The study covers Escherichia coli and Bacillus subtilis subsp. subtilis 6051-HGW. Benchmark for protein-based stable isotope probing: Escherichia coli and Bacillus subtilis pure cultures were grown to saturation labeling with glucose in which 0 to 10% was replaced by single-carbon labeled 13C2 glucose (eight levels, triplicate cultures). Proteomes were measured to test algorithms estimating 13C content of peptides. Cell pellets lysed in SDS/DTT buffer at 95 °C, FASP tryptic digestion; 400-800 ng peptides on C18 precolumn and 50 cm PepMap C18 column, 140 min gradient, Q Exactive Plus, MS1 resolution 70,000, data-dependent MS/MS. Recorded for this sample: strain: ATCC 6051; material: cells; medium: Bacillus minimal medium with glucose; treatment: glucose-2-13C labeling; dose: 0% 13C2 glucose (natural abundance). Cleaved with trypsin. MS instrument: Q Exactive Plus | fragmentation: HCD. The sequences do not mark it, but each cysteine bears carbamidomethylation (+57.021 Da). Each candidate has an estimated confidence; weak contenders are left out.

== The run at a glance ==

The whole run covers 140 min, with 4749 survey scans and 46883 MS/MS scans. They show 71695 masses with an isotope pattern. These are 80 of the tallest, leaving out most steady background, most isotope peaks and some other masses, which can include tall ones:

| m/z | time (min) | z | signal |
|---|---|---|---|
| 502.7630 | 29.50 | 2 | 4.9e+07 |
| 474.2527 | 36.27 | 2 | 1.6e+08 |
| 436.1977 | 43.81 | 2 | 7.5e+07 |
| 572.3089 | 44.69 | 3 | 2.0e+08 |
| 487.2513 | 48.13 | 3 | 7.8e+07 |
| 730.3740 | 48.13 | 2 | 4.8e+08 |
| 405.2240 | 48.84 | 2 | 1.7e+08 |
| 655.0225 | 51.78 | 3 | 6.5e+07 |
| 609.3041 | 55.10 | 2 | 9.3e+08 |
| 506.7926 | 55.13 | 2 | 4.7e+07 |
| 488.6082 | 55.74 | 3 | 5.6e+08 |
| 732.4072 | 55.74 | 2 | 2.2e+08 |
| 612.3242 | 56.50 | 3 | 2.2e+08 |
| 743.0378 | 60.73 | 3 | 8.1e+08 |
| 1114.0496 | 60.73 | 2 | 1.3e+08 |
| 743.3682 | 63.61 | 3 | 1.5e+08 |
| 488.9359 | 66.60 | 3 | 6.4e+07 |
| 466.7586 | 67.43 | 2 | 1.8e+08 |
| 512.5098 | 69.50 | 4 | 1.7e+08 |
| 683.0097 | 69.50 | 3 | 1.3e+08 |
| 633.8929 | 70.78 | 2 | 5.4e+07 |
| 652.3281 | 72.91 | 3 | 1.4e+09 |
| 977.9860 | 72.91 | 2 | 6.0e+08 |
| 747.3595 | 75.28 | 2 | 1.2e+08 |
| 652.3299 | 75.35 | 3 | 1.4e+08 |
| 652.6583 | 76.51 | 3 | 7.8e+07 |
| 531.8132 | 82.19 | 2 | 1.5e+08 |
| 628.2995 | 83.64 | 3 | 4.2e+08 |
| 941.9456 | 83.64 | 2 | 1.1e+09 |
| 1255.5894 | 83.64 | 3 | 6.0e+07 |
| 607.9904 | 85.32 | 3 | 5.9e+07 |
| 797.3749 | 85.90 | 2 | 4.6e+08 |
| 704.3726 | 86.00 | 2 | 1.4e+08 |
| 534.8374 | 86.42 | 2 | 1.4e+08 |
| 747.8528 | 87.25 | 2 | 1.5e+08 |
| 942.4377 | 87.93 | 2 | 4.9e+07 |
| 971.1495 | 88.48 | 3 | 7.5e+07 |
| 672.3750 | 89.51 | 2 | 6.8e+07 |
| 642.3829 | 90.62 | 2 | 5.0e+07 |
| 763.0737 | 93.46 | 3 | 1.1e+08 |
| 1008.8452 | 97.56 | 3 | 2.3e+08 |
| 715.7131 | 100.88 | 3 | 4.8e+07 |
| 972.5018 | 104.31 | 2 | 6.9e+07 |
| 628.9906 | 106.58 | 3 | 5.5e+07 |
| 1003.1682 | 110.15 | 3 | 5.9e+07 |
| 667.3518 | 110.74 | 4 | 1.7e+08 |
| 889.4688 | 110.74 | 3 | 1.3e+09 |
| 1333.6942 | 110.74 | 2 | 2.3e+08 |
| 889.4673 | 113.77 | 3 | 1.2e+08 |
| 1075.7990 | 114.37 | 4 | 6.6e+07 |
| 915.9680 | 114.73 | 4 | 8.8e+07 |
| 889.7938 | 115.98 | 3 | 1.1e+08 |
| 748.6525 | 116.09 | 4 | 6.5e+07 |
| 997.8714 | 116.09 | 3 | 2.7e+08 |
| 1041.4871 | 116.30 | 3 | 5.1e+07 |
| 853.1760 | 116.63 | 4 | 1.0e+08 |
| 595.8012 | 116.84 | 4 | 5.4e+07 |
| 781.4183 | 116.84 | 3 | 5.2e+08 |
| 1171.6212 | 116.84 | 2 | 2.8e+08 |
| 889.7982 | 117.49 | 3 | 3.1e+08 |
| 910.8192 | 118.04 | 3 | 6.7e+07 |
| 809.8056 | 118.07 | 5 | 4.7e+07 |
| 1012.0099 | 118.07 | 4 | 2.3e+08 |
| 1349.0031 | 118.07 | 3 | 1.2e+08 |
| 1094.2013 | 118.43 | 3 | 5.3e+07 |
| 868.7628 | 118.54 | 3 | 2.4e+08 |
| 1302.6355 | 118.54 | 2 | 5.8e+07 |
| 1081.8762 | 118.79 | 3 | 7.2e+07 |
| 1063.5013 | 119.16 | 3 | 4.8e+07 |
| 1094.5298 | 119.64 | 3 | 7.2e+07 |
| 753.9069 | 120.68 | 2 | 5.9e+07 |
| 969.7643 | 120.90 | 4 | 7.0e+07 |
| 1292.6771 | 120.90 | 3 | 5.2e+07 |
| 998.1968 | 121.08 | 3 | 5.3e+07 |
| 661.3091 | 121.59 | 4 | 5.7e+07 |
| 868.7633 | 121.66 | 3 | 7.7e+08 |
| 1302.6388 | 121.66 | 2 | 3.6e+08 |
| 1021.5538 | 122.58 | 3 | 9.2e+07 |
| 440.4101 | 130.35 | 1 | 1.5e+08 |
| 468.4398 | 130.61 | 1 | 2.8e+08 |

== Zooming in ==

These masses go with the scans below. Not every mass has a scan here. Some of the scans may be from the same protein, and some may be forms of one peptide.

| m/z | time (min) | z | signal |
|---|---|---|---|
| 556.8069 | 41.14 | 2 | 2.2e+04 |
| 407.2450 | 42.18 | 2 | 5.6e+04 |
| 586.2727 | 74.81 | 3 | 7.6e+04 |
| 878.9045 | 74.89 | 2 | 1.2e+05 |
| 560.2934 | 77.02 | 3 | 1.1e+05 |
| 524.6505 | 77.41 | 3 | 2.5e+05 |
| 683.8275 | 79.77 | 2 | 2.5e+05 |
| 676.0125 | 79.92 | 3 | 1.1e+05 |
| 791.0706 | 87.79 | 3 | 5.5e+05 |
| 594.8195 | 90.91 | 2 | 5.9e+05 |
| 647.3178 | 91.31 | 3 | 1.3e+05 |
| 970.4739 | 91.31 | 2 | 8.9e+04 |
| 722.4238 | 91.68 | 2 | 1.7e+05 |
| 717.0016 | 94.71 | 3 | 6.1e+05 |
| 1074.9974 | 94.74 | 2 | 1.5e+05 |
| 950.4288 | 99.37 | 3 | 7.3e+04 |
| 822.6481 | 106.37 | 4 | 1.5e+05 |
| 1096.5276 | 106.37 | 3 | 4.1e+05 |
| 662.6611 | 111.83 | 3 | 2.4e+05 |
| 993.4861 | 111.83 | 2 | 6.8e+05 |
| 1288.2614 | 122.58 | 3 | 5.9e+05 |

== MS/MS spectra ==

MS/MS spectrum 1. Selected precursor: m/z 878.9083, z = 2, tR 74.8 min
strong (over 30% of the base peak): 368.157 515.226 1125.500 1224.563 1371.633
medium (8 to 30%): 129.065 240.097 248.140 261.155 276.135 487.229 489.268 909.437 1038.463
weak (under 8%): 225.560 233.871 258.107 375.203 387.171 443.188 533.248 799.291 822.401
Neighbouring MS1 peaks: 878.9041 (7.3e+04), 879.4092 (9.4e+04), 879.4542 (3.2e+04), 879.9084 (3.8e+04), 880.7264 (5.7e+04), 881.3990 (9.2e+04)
Fragment matches: 261.155 -> y2 +NK, 489.268 -> y4 +DL, 822.401 -> y7 +FGE, 909.437 -> y8 +S, 1038.463 -> y9 +E, 1125.500 -> y10 +S, 1224.563 -> y11 +V, 1371.633 -> y12 +F, 258.107 -> b2 +EQ, 240.097 -> b2-H2O, 368.157 -> b3-H2O, 515.226 -> b4-H2O, 248.140 -> internal QF-CO, 276.135 -> internal QF, 375.203 -> internal QFV
Plausible peptides: {"EQQFVSESFGEDLNK": "99%"}
Source protein: Glutamate synthase [NADPH] large chain (gltA, P39812)

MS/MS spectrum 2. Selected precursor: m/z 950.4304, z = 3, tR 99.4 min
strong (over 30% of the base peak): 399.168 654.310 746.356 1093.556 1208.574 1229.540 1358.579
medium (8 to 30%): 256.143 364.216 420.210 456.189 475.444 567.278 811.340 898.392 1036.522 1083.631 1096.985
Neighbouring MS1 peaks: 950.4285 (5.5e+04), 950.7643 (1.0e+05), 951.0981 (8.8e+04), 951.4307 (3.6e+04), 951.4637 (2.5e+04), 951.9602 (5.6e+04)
Fragment matches: 420.210 -> y4, 567.278 -> y5 +F, 654.310 -> y6 +S, 1036.522 -> y10, 1093.556 -> y11 +G, 1208.574 -> y12 +D, 746.356 -> y14++ +PW, 811.340 -> b6, 1229.540 -> b10, 1358.579 -> b11 +E, 898.392 -> b15-H2O++, 399.168 -> internal PWD, 456.189 -> internal PWDG
Plausible peptides: {"AFYEYHSSLMEPWDGPTAISFTDGK": "90%"}
Source protein: Glutamate synthase [NADPH] large chain (gltA, P39812)

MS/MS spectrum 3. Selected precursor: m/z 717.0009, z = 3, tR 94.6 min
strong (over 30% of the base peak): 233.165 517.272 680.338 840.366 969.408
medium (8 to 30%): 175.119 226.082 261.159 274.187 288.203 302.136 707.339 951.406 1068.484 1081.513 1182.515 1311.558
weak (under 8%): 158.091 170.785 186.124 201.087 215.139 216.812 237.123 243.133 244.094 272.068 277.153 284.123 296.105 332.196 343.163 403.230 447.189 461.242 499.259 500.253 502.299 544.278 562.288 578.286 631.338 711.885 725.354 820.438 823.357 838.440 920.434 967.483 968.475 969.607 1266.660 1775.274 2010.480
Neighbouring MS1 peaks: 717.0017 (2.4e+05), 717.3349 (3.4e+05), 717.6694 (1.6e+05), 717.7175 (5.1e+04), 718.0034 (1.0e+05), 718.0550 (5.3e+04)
Fragment matches: 175.119 -> y1 +R, 274.187 -> y2 +V, 403.230 -> y3 +E, 517.272 -> y4 +N, 680.338 -> y5 +Y, 840.366 -> y6 +C, 969.408 -> y7 +E, 1068.484 -> y8 +V, 1182.515 -> y9 +N, 1311.558 -> y10 +E, 261.159 -> b2 +FI, 332.196 -> b3 +A, 461.242 -> b4 +E, 562.288 -> b5 +T, 725.354 -> b6 +Y, 838.440 -> b7 +L, 967.483 -> b8 +E, 1081.513 -> b9 +N, 158.091 -> y1-NH3, 499.259 -> y4-H2O, 500.253 -> y4-NH3, 951.406 -> y7-H2O, 544.278 -> b5-H2O, 707.339 -> b6-H2O, 820.438 -> b7-H2O, 233.165 -> a2, 201.087 -> internal AE, 215.139 -> internal LE-CO, 226.082 -> internal EN-H2O, 243.133 -> internal LE, 244.094 -> internal EN, 277.153 -> internal YL, 284.123 -> internal AET-H2O, 302.136 -> internal AET, 343.163 -> internal ENV
Plausible peptides: {"FIAETYLENVECYNEVR": "99%"}
Source protein: Purine nucleoside phosphorylase DeoD-type (deoD, O34925)

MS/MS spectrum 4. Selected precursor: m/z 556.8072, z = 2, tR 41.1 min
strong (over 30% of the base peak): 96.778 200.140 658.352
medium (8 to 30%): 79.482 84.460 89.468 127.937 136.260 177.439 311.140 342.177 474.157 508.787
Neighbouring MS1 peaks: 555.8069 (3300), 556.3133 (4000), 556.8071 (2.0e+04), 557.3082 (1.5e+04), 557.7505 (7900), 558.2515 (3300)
Fragment matches: 658.352 -> y5, 342.177 -> b3 +NIN, 200.140 -> a2
Plausible peptides: {"NINLPEKER": "90%"}
Source protein: Glutamate synthase [NADPH] large chain (gltA, P39812)

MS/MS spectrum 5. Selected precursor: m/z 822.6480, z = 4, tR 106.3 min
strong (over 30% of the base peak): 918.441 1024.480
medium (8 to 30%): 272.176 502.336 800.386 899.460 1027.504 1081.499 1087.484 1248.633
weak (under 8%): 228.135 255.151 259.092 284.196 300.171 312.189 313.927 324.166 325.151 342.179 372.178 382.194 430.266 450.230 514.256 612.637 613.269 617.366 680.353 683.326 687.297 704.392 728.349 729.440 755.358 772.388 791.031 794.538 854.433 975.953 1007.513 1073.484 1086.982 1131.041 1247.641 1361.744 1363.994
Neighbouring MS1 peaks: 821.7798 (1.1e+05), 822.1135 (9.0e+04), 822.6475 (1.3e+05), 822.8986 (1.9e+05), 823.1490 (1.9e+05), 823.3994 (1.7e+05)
Fragment matches: 502.336 -> y4, 617.366 -> y5 +D, 704.392 -> y6 +S, 918.441 -> y15++, 612.637 -> y15+++, 975.953 -> y16++ +D, 1024.480 -> y17++ +P, 683.326 -> y17+++, 1081.499 -> y18++ +N, 1131.041 -> y19++ +V, 300.171 -> b2 +WL, 687.297 -> b5 +EEE, 800.386 -> b6 +L, 899.460 -> b7 +V, 1027.504 -> b8 +Q, 272.176 -> a2, 772.388 -> a6, 228.135 -> internal VQ, 259.092 -> internal EE, 342.179 -> internal QVN, 372.178 -> internal LEE
Plausible peptides: {"WLEEELVQVNPDPESREEEQFSDLLTR": "90%"}
Source protein: Glutamate synthase [NADPH] large chain (gltA, P39812)

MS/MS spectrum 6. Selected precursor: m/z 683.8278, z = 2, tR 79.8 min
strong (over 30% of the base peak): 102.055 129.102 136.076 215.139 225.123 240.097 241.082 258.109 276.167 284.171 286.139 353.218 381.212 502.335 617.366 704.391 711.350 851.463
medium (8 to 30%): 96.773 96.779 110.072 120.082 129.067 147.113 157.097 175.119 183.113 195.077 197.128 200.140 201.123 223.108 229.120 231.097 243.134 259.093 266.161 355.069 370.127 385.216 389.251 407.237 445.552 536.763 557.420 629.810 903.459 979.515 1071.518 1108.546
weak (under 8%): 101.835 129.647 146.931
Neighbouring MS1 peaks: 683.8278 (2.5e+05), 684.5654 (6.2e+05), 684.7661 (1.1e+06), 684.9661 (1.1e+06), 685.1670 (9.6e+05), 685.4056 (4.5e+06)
Relative to scan 5, the neutral mass is about 1920.92 Da lighter. Shared peaks include that scan's y4, y5 and y6.
Fragment matches: 175.119 -> y1 +R, 276.167 -> y2 +T, 389.251 -> y3 +L, 502.335 -> y4 +L, 617.366 -> y5 +D, 704.391 -> y6 +S, 851.463 -> y7 +F, 979.515 -> y8 +Q, 259.093 -> b2 +EE, 241.082 -> b2-H2O, 370.127 -> b3-H2O, 102.055 -> a1, 231.097 -> a2, 120.082 -> Imm-F
Plausible peptides: {"EEEQFSDLLTR": "99%"}
Source protein: Glutamate synthase [NADPH] large chain (gltA, P39812)

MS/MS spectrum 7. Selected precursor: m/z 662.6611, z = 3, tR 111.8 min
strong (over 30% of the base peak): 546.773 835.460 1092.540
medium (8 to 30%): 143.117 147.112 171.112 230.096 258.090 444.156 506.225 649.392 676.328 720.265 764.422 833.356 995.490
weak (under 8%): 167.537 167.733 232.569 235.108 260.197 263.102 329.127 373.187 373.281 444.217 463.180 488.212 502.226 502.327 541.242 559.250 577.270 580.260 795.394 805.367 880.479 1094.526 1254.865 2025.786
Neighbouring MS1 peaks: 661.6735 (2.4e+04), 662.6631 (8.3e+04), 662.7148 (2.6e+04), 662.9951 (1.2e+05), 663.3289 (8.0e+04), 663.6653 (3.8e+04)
Fragment matches: 147.112 -> y1 +K, 260.197 -> y2 +L, 373.281 -> y3 +L, 502.327 -> y4 +E, 649.392 -> y5 +F, 764.422 -> y6 +D, 835.460 -> y7 +A, 995.490 -> y8 +C, 1092.540 -> y9 +P, 546.773 -> y9++, 171.112 -> b2 +VA, 676.328 -> b7, 444.217 -> b5-H2O, 143.117 -> a2, 230.096 -> internal PC-CO, 235.108 -> internal DF-CO, 258.090 -> internal PC, 263.102 -> internal DF, 329.127 -> internal APC, 444.156 -> internal PCAD, 463.180 -> internal ADFE, 720.265 -> internal PCADFE
Plausible peptides: {"VAFGSVDFAPCADFELLK": "98%"}
Source protein: Purine nucleoside phosphorylase DeoD-type (deoD, O34925)

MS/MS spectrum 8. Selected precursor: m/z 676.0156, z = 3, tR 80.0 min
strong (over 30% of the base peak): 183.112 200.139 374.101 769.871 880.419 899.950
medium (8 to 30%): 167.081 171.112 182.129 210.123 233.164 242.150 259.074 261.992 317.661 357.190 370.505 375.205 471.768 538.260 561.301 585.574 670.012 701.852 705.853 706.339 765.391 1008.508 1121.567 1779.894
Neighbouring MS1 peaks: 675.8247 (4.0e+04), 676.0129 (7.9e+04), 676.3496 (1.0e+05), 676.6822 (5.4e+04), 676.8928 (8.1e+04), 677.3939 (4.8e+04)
Fragment matches: 538.260 -> y4, 765.391 -> y6 +NL, 880.419 -> y7 +D, 1008.508 -> y8 +K, 561.301 -> y9++ +L, 705.853 -> y12++ +SSD, 769.871 -> y14++ +GA, 899.950 -> y16++ +FI, 375.205 -> b3 +QVF, 317.661 -> y5-NH3++, 210.123 -> b2-H2O, 357.190 -> b3-H2O, 200.139 -> a2, 670.012 -> p-H2O+++, 171.112 -> internal IG, 242.150 -> internal IGA
Plausible peptides: {"QVFIGASSDLKDNLSFER": "99%"}
Source protein: Glutamate synthase [NADPH] large chain (gltA, P39812)

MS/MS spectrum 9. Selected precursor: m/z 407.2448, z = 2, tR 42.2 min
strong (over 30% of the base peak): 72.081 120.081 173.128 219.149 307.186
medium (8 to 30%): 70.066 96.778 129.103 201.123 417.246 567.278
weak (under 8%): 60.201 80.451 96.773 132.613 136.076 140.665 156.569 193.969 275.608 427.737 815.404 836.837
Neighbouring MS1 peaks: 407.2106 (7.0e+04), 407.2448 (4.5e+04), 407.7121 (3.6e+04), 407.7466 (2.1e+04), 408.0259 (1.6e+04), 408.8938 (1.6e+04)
Fragment matches: 417.246 -> y4, 307.186 -> y6++ +PV, 201.123 -> b2 +TV, 129.103 -> y1-H2O, 173.128 -> a2, 70.066 -> Imm-P, 72.081 -> Imm-V
Plausible peptides: {"TVPVNVGK": "75%"}
Source protein: Glutamate synthase [NADPH] large chain (gltA, P39812), if the peptide is right

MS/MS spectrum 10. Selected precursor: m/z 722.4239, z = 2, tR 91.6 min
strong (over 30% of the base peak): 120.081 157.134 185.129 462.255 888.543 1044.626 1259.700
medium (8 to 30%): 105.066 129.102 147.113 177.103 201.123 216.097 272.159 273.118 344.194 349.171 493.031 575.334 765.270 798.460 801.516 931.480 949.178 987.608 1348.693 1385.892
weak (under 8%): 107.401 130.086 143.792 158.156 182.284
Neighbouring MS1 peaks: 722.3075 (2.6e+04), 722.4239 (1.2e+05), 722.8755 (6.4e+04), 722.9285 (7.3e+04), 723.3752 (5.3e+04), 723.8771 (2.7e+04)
Fragment matches: 147.113 -> y1 +K, 349.171 -> y3 +SD, 462.255 -> y4 +L, 575.334 -> y5 +I, 801.516 -> y7 +LL, 888.543 -> y8 +S, 987.608 -> y9 +V, 1044.626 -> y10 +G, 1259.700 -> y12 +SQ, 185.129 -> b2 +AI, 272.159 -> b3 +S, 129.102 -> y1-H2O, 130.086 -> y1-NH3, 157.134 -> a2, 201.123 -> internal IS, 216.097 -> internal SQ, 273.118 -> internal SQG
Plausible peptides: {"AISQGVSLLILSDK": "99%"}
Source protein: Glutamate synthase [NADPH] large chain (gltA, P39812)

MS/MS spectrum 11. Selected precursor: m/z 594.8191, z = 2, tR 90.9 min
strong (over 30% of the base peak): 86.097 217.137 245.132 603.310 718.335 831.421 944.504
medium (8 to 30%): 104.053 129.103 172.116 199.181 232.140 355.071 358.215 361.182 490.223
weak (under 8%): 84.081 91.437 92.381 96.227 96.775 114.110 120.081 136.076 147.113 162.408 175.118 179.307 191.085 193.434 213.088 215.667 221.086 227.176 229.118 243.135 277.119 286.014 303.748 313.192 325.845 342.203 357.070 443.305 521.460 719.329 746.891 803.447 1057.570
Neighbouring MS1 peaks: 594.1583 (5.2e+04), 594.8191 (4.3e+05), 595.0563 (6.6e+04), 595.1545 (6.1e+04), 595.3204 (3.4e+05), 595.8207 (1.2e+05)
Fragment matches: 175.118 -> y1 +R, 232.140 -> y2 +G, 361.182 -> y3 +E, 490.223 -> y4 +E, 603.310 -> y5 +L, 718.335 -> y6 +D, 831.421 -> y7 +I, 944.504 -> y8 +L, 245.132 -> b2 +ML, 358.215 -> b3 +L, 217.137 -> a2, 199.181 -> internal LL-CO, 227.176 -> internal LL, 229.118 -> internal ID, 243.135 -> internal LE, 342.203 -> internal LID, 86.097 -> Imm-L/I, 104.053 -> Imm-M
Plausible peptides: {"MLLIDLEEGR": "99%"}
Source protein: Glutamate synthase [NADPH] large chain (gltA, P39812)

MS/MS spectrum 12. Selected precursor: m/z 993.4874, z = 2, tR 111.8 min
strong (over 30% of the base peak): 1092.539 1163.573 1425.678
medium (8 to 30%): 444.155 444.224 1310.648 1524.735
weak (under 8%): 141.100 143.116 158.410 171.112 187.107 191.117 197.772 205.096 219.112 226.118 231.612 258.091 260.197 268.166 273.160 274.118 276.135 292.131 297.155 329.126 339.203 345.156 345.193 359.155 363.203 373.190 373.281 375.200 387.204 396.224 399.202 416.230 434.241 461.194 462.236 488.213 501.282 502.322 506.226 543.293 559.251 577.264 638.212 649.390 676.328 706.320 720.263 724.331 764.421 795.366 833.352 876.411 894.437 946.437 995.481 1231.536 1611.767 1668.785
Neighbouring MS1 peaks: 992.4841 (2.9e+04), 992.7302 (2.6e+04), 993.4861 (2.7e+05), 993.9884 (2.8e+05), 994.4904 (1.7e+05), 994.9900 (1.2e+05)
Same neutral mass as scan 7, in a different charge state and at about the same time. Shared peaks include scan 7's b7, y2, y3, y4, y5, y6, y8 and y9.
Fragment matches: 260.197 -> y2 +LK, 373.281 -> y3 +L, 502.322 -> y4 +E, 649.390 -> y5 +F, 764.421 -> y6 +D, 995.481 -> y8 +CA, 1092.539 -> y9 +P, 1163.573 -> y10 +A, 1310.648 -> y11 +F, 1425.678 -> y12 +D, 1524.735 -> y13 +V, 1611.767 -> y14 +S, 1668.785 -> y15 +G, 171.112 -> b2 +VA, 375.200 -> b4 +FG, 462.236 -> b5 +S, 676.328 -> b7 +VD, 894.437 -> b9 +FA, 444.224 -> b5-H2O, 543.293 -> b6-H2O, 876.411 -> b9-H2O, 143.116 -> a2, 434.241 -> a5, 187.107 -> internal SV, 191.117 -> internal AF-CO, 205.096 -> internal FG, 219.112 -> internal AF, 258.091 -> internal PC, 274.118 -> internal FGS-H2O, 276.135 -> internal AFG, 292.131 -> internal FGS, 329.126 -> internal APC, 359.155 -> internal GSVD, 444.155 -> internal PCAD, 720.263 -> internal PCADFE
Plausible peptides: {"VAFGSVDFAPCADFELLK": "99%"}
Source protein: Purine nucleoside phosphorylase DeoD-type (deoD, O34925)

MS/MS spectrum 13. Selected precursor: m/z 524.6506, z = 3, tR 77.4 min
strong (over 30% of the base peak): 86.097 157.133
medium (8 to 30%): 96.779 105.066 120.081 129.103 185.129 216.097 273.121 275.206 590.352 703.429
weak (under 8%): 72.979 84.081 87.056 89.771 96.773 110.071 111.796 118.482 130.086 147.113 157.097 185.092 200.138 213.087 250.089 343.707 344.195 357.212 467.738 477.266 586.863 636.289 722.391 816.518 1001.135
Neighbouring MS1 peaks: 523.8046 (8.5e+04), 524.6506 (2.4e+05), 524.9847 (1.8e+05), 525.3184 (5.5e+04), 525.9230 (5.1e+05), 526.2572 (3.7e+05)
Relative to scan 10, this peptide measures about 128.10 Da heavier. Shared peaks include that scan's b2 and y1. Shifted by that mass: that scan's y3 to 477.266 (y4 here), y4 to 590.352 (y5 here), y5 to 703.429 (y6 here).
Fragment matches: 147.113 -> y1 +K, 275.206 -> y2 +K, 477.266 -> y4 +SD, 590.352 -> y5 +L, 703.429 -> y6 +I, 816.518 -> y7 +L, 586.863 -> y11++, 185.129 -> b2 +AI, 129.103 -> y1-H2O, 130.086 -> y1-NH3, 343.707 -> y6-NH3++, 157.133 -> a2, 157.097 -> internal GV, 216.097 -> internal SQ, 273.121 -> internal SQG, 357.212 -> internal GVSL, 84.081 -> Imm-K-NH3, 86.097 -> Imm-L/I
Plausible peptides: {"AISQGVSLLILSDKK": "99%"}
Source protein: Glutamate synthase [NADPH] large chain (gltA, P39812)

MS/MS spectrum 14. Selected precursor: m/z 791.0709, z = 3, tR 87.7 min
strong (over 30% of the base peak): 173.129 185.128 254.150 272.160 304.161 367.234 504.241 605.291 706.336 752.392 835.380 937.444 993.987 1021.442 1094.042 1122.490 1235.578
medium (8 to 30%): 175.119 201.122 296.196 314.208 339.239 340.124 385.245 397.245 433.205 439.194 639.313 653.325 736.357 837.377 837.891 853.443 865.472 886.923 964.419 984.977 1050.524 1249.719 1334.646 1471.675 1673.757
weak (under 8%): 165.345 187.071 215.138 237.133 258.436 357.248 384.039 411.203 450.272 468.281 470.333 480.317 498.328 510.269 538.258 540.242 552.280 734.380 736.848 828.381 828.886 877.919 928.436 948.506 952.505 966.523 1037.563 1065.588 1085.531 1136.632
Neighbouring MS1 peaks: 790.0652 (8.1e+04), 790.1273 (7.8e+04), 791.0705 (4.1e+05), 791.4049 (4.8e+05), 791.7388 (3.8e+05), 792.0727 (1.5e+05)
Fragment matches: 175.119 -> y1 +R, 304.161 -> y2 +E, 433.205 -> y3 +E, 504.241 -> y4 +A, 605.291 -> y5 +T, 706.336 -> y6 +T, 835.380 -> y7 +E, 964.419 -> y8 +E, 1021.442 -> y9 +G, 1122.490 -> y10 +T, 1235.578 -> y11 +L, 1334.646 -> y12 +V, 736.357 -> y13++ +H, 1673.757 -> y15 +SD, 837.377 -> y15++, 886.923 -> y16++ +V, 937.444 -> y17++ +T, 993.987 -> y18++ +L, 1050.524 -> y19++ +I, 1094.042 -> y20++ +S, 185.128 -> b2 +AL, 272.160 -> b3 +S, 385.245 -> b4 +I, 498.328 -> b5 +L, 1037.563 -> b10, 1136.632 -> b11 +V, 1249.719 -> b12 +L, 828.381 -> y15-H2O++, 877.919 -> y16-H2O++, 928.436 -> y17-H2O++, 984.977 -> y18-H2O++, 1085.531 -> y20-NH3++, 254.150 -> b3-H2O, 367.234 -> b4-H2O, 480.317 -> b5-H2O, 357.248 -> a4, 470.333 -> a5, 173.129 -> internal LS-CO, 187.071 -> internal GE, 201.122 -> internal LS, 215.138 -> internal LT, 237.133 -> internal HV, 296.196 -> internal LSI-H2O, 314.208 -> internal LSI, 340.124 -> internal SDH, 439.194 -> internal VSDH, 828.886 -> y15-H2O++ iso1
Plausible peptides: {"ALSILTVSDHVLTGEETTAEER": "99%"}
Source protein: Purine nucleoside phosphorylase DeoD-type (deoD, O34925)

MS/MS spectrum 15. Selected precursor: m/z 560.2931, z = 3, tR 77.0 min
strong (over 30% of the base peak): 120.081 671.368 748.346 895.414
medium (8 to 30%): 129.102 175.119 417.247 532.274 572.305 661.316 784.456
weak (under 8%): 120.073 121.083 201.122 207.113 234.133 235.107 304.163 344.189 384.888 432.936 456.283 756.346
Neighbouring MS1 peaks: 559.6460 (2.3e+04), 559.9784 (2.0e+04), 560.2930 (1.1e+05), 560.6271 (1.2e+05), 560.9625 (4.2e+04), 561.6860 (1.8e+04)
Fragment matches: 175.119 -> y1 +R, 304.163 -> y2 +E, 417.247 -> y3 +L, 532.274 -> y4 +D, 661.316 -> y5 +E, 748.346 -> y6 +S, 895.414 -> y7 +F, 344.189 -> b3 +SQK, 572.305 -> b5 +ID, 671.368 -> b6 +V, 784.456 -> b7 +L, 207.113 -> internal FS-CO, 235.107 -> internal FS, 456.283 -> internal KIDV, 120.081 -> Imm-F, 121.083 -> Imm-F iso1
Plausible peptides: {"SQKIDVLFSEDLER": "99%"}
Source protein: Glutamate synthase [NADPH] large chain (gltA, P39812)

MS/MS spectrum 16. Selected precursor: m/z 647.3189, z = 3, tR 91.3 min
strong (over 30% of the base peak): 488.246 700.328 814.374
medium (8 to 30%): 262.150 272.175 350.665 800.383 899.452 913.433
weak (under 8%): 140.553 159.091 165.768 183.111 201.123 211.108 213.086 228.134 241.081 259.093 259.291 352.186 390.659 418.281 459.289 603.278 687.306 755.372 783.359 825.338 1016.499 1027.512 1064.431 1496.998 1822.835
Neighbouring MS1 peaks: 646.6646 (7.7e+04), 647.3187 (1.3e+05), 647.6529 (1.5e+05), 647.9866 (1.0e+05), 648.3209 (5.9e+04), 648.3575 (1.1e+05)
Compared with scan 5, this peptide measures about 1347.63 Da lighter. Shared peaks include scan 5's b5, b6, b7 and b8. Shifted by that mass, divided by the ion's charge: that scan's y17++ to 350.665 (y6++ here).
Fragment matches: 262.150 -> y2 +SR, 488.246 -> y4 +PE, 603.278 -> y5 +D, 700.328 -> y6 +P, 350.665 -> y6++, 814.374 -> y7 +N, 913.433 -> y8 +V, 687.306 -> b5, 800.383 -> b6 +L, 899.452 -> b7 +V, 1027.512 -> b8 +Q, 272.175 -> a2, 213.086 -> internal PD, 228.134 -> internal VQ, 241.081 -> internal EE-H2O, 259.093 -> internal EE, 159.091 -> Imm-W
Plausible peptides: {"WLEEELVQVNPDPESR": "99%"}
Source protein: Glutamate synthase [NADPH] large chain (gltA, P39812)

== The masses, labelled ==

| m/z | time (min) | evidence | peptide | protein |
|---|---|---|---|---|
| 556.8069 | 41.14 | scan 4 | NINLPEKER | gltA |
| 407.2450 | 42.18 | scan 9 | TVPVNVGK (uncertain) | gltA, if the peptide is right |
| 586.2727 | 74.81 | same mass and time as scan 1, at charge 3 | EQQFVSESFGEDLNK | gltA |
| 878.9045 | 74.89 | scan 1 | EQQFVSESFGEDLNK | gltA |
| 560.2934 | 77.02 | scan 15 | SQKIDVLFSEDLER | gltA |
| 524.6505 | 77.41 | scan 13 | AISQGVSLLILSDKK | gltA |
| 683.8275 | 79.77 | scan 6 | EEEQFSDLLTR | gltA |
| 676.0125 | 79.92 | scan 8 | QVFIGASSDLKDNLSFER | gltA |
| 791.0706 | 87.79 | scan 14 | ALSILTVSDHVLTGEETTAEER | deoD |
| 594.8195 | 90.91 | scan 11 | MLLIDLEEGR | gltA |
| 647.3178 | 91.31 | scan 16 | WLEEELVQVNPDPESR | gltA |
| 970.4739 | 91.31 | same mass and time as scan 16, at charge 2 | WLEEELVQVNPDPESR | gltA |
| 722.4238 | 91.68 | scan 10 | AISQGVSLLILSDK | gltA |
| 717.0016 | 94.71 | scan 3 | FIAETYLENVECYNEVR | deoD |
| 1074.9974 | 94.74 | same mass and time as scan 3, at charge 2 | FIAETYLENVECYNEVR | deoD |
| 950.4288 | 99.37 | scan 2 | AFYEYHSSLMEPWDGPTAISFTDGK | gltA |
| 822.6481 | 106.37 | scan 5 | WLEEELVQVNPDPESREEEQFSDLLTR | gltA |
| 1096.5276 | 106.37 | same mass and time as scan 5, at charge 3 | WLEEELVQVNPDPESREEEQFSDLLTR | gltA |
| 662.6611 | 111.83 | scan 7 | VAFGSVDFAPCADFELLK | deoD |
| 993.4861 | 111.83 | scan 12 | VAFGSVDFAPCADFELLK | deoD |
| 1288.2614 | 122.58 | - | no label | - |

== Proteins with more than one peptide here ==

- Scans 1, 2, 4, 5, 6, 8, 10, 11, 13, 15 and 16: 11 peptides of Glutamate synthase [NADPH] large chain (gltA, P39812). These scans cover residues 82-90, 149-166, 267-281, 334-358, 409-418, 438-464, 582-595 and 607-621 of its 1520 residues. Scan 9 may belong here too.
- Scans 3, 7, 12 and 14: 3 peptides of Purine nucleoside phosphorylase DeoD-type (deoD, O34925). These scans cover residues 27-43, 118-135 and 195-216 of its 233 residues.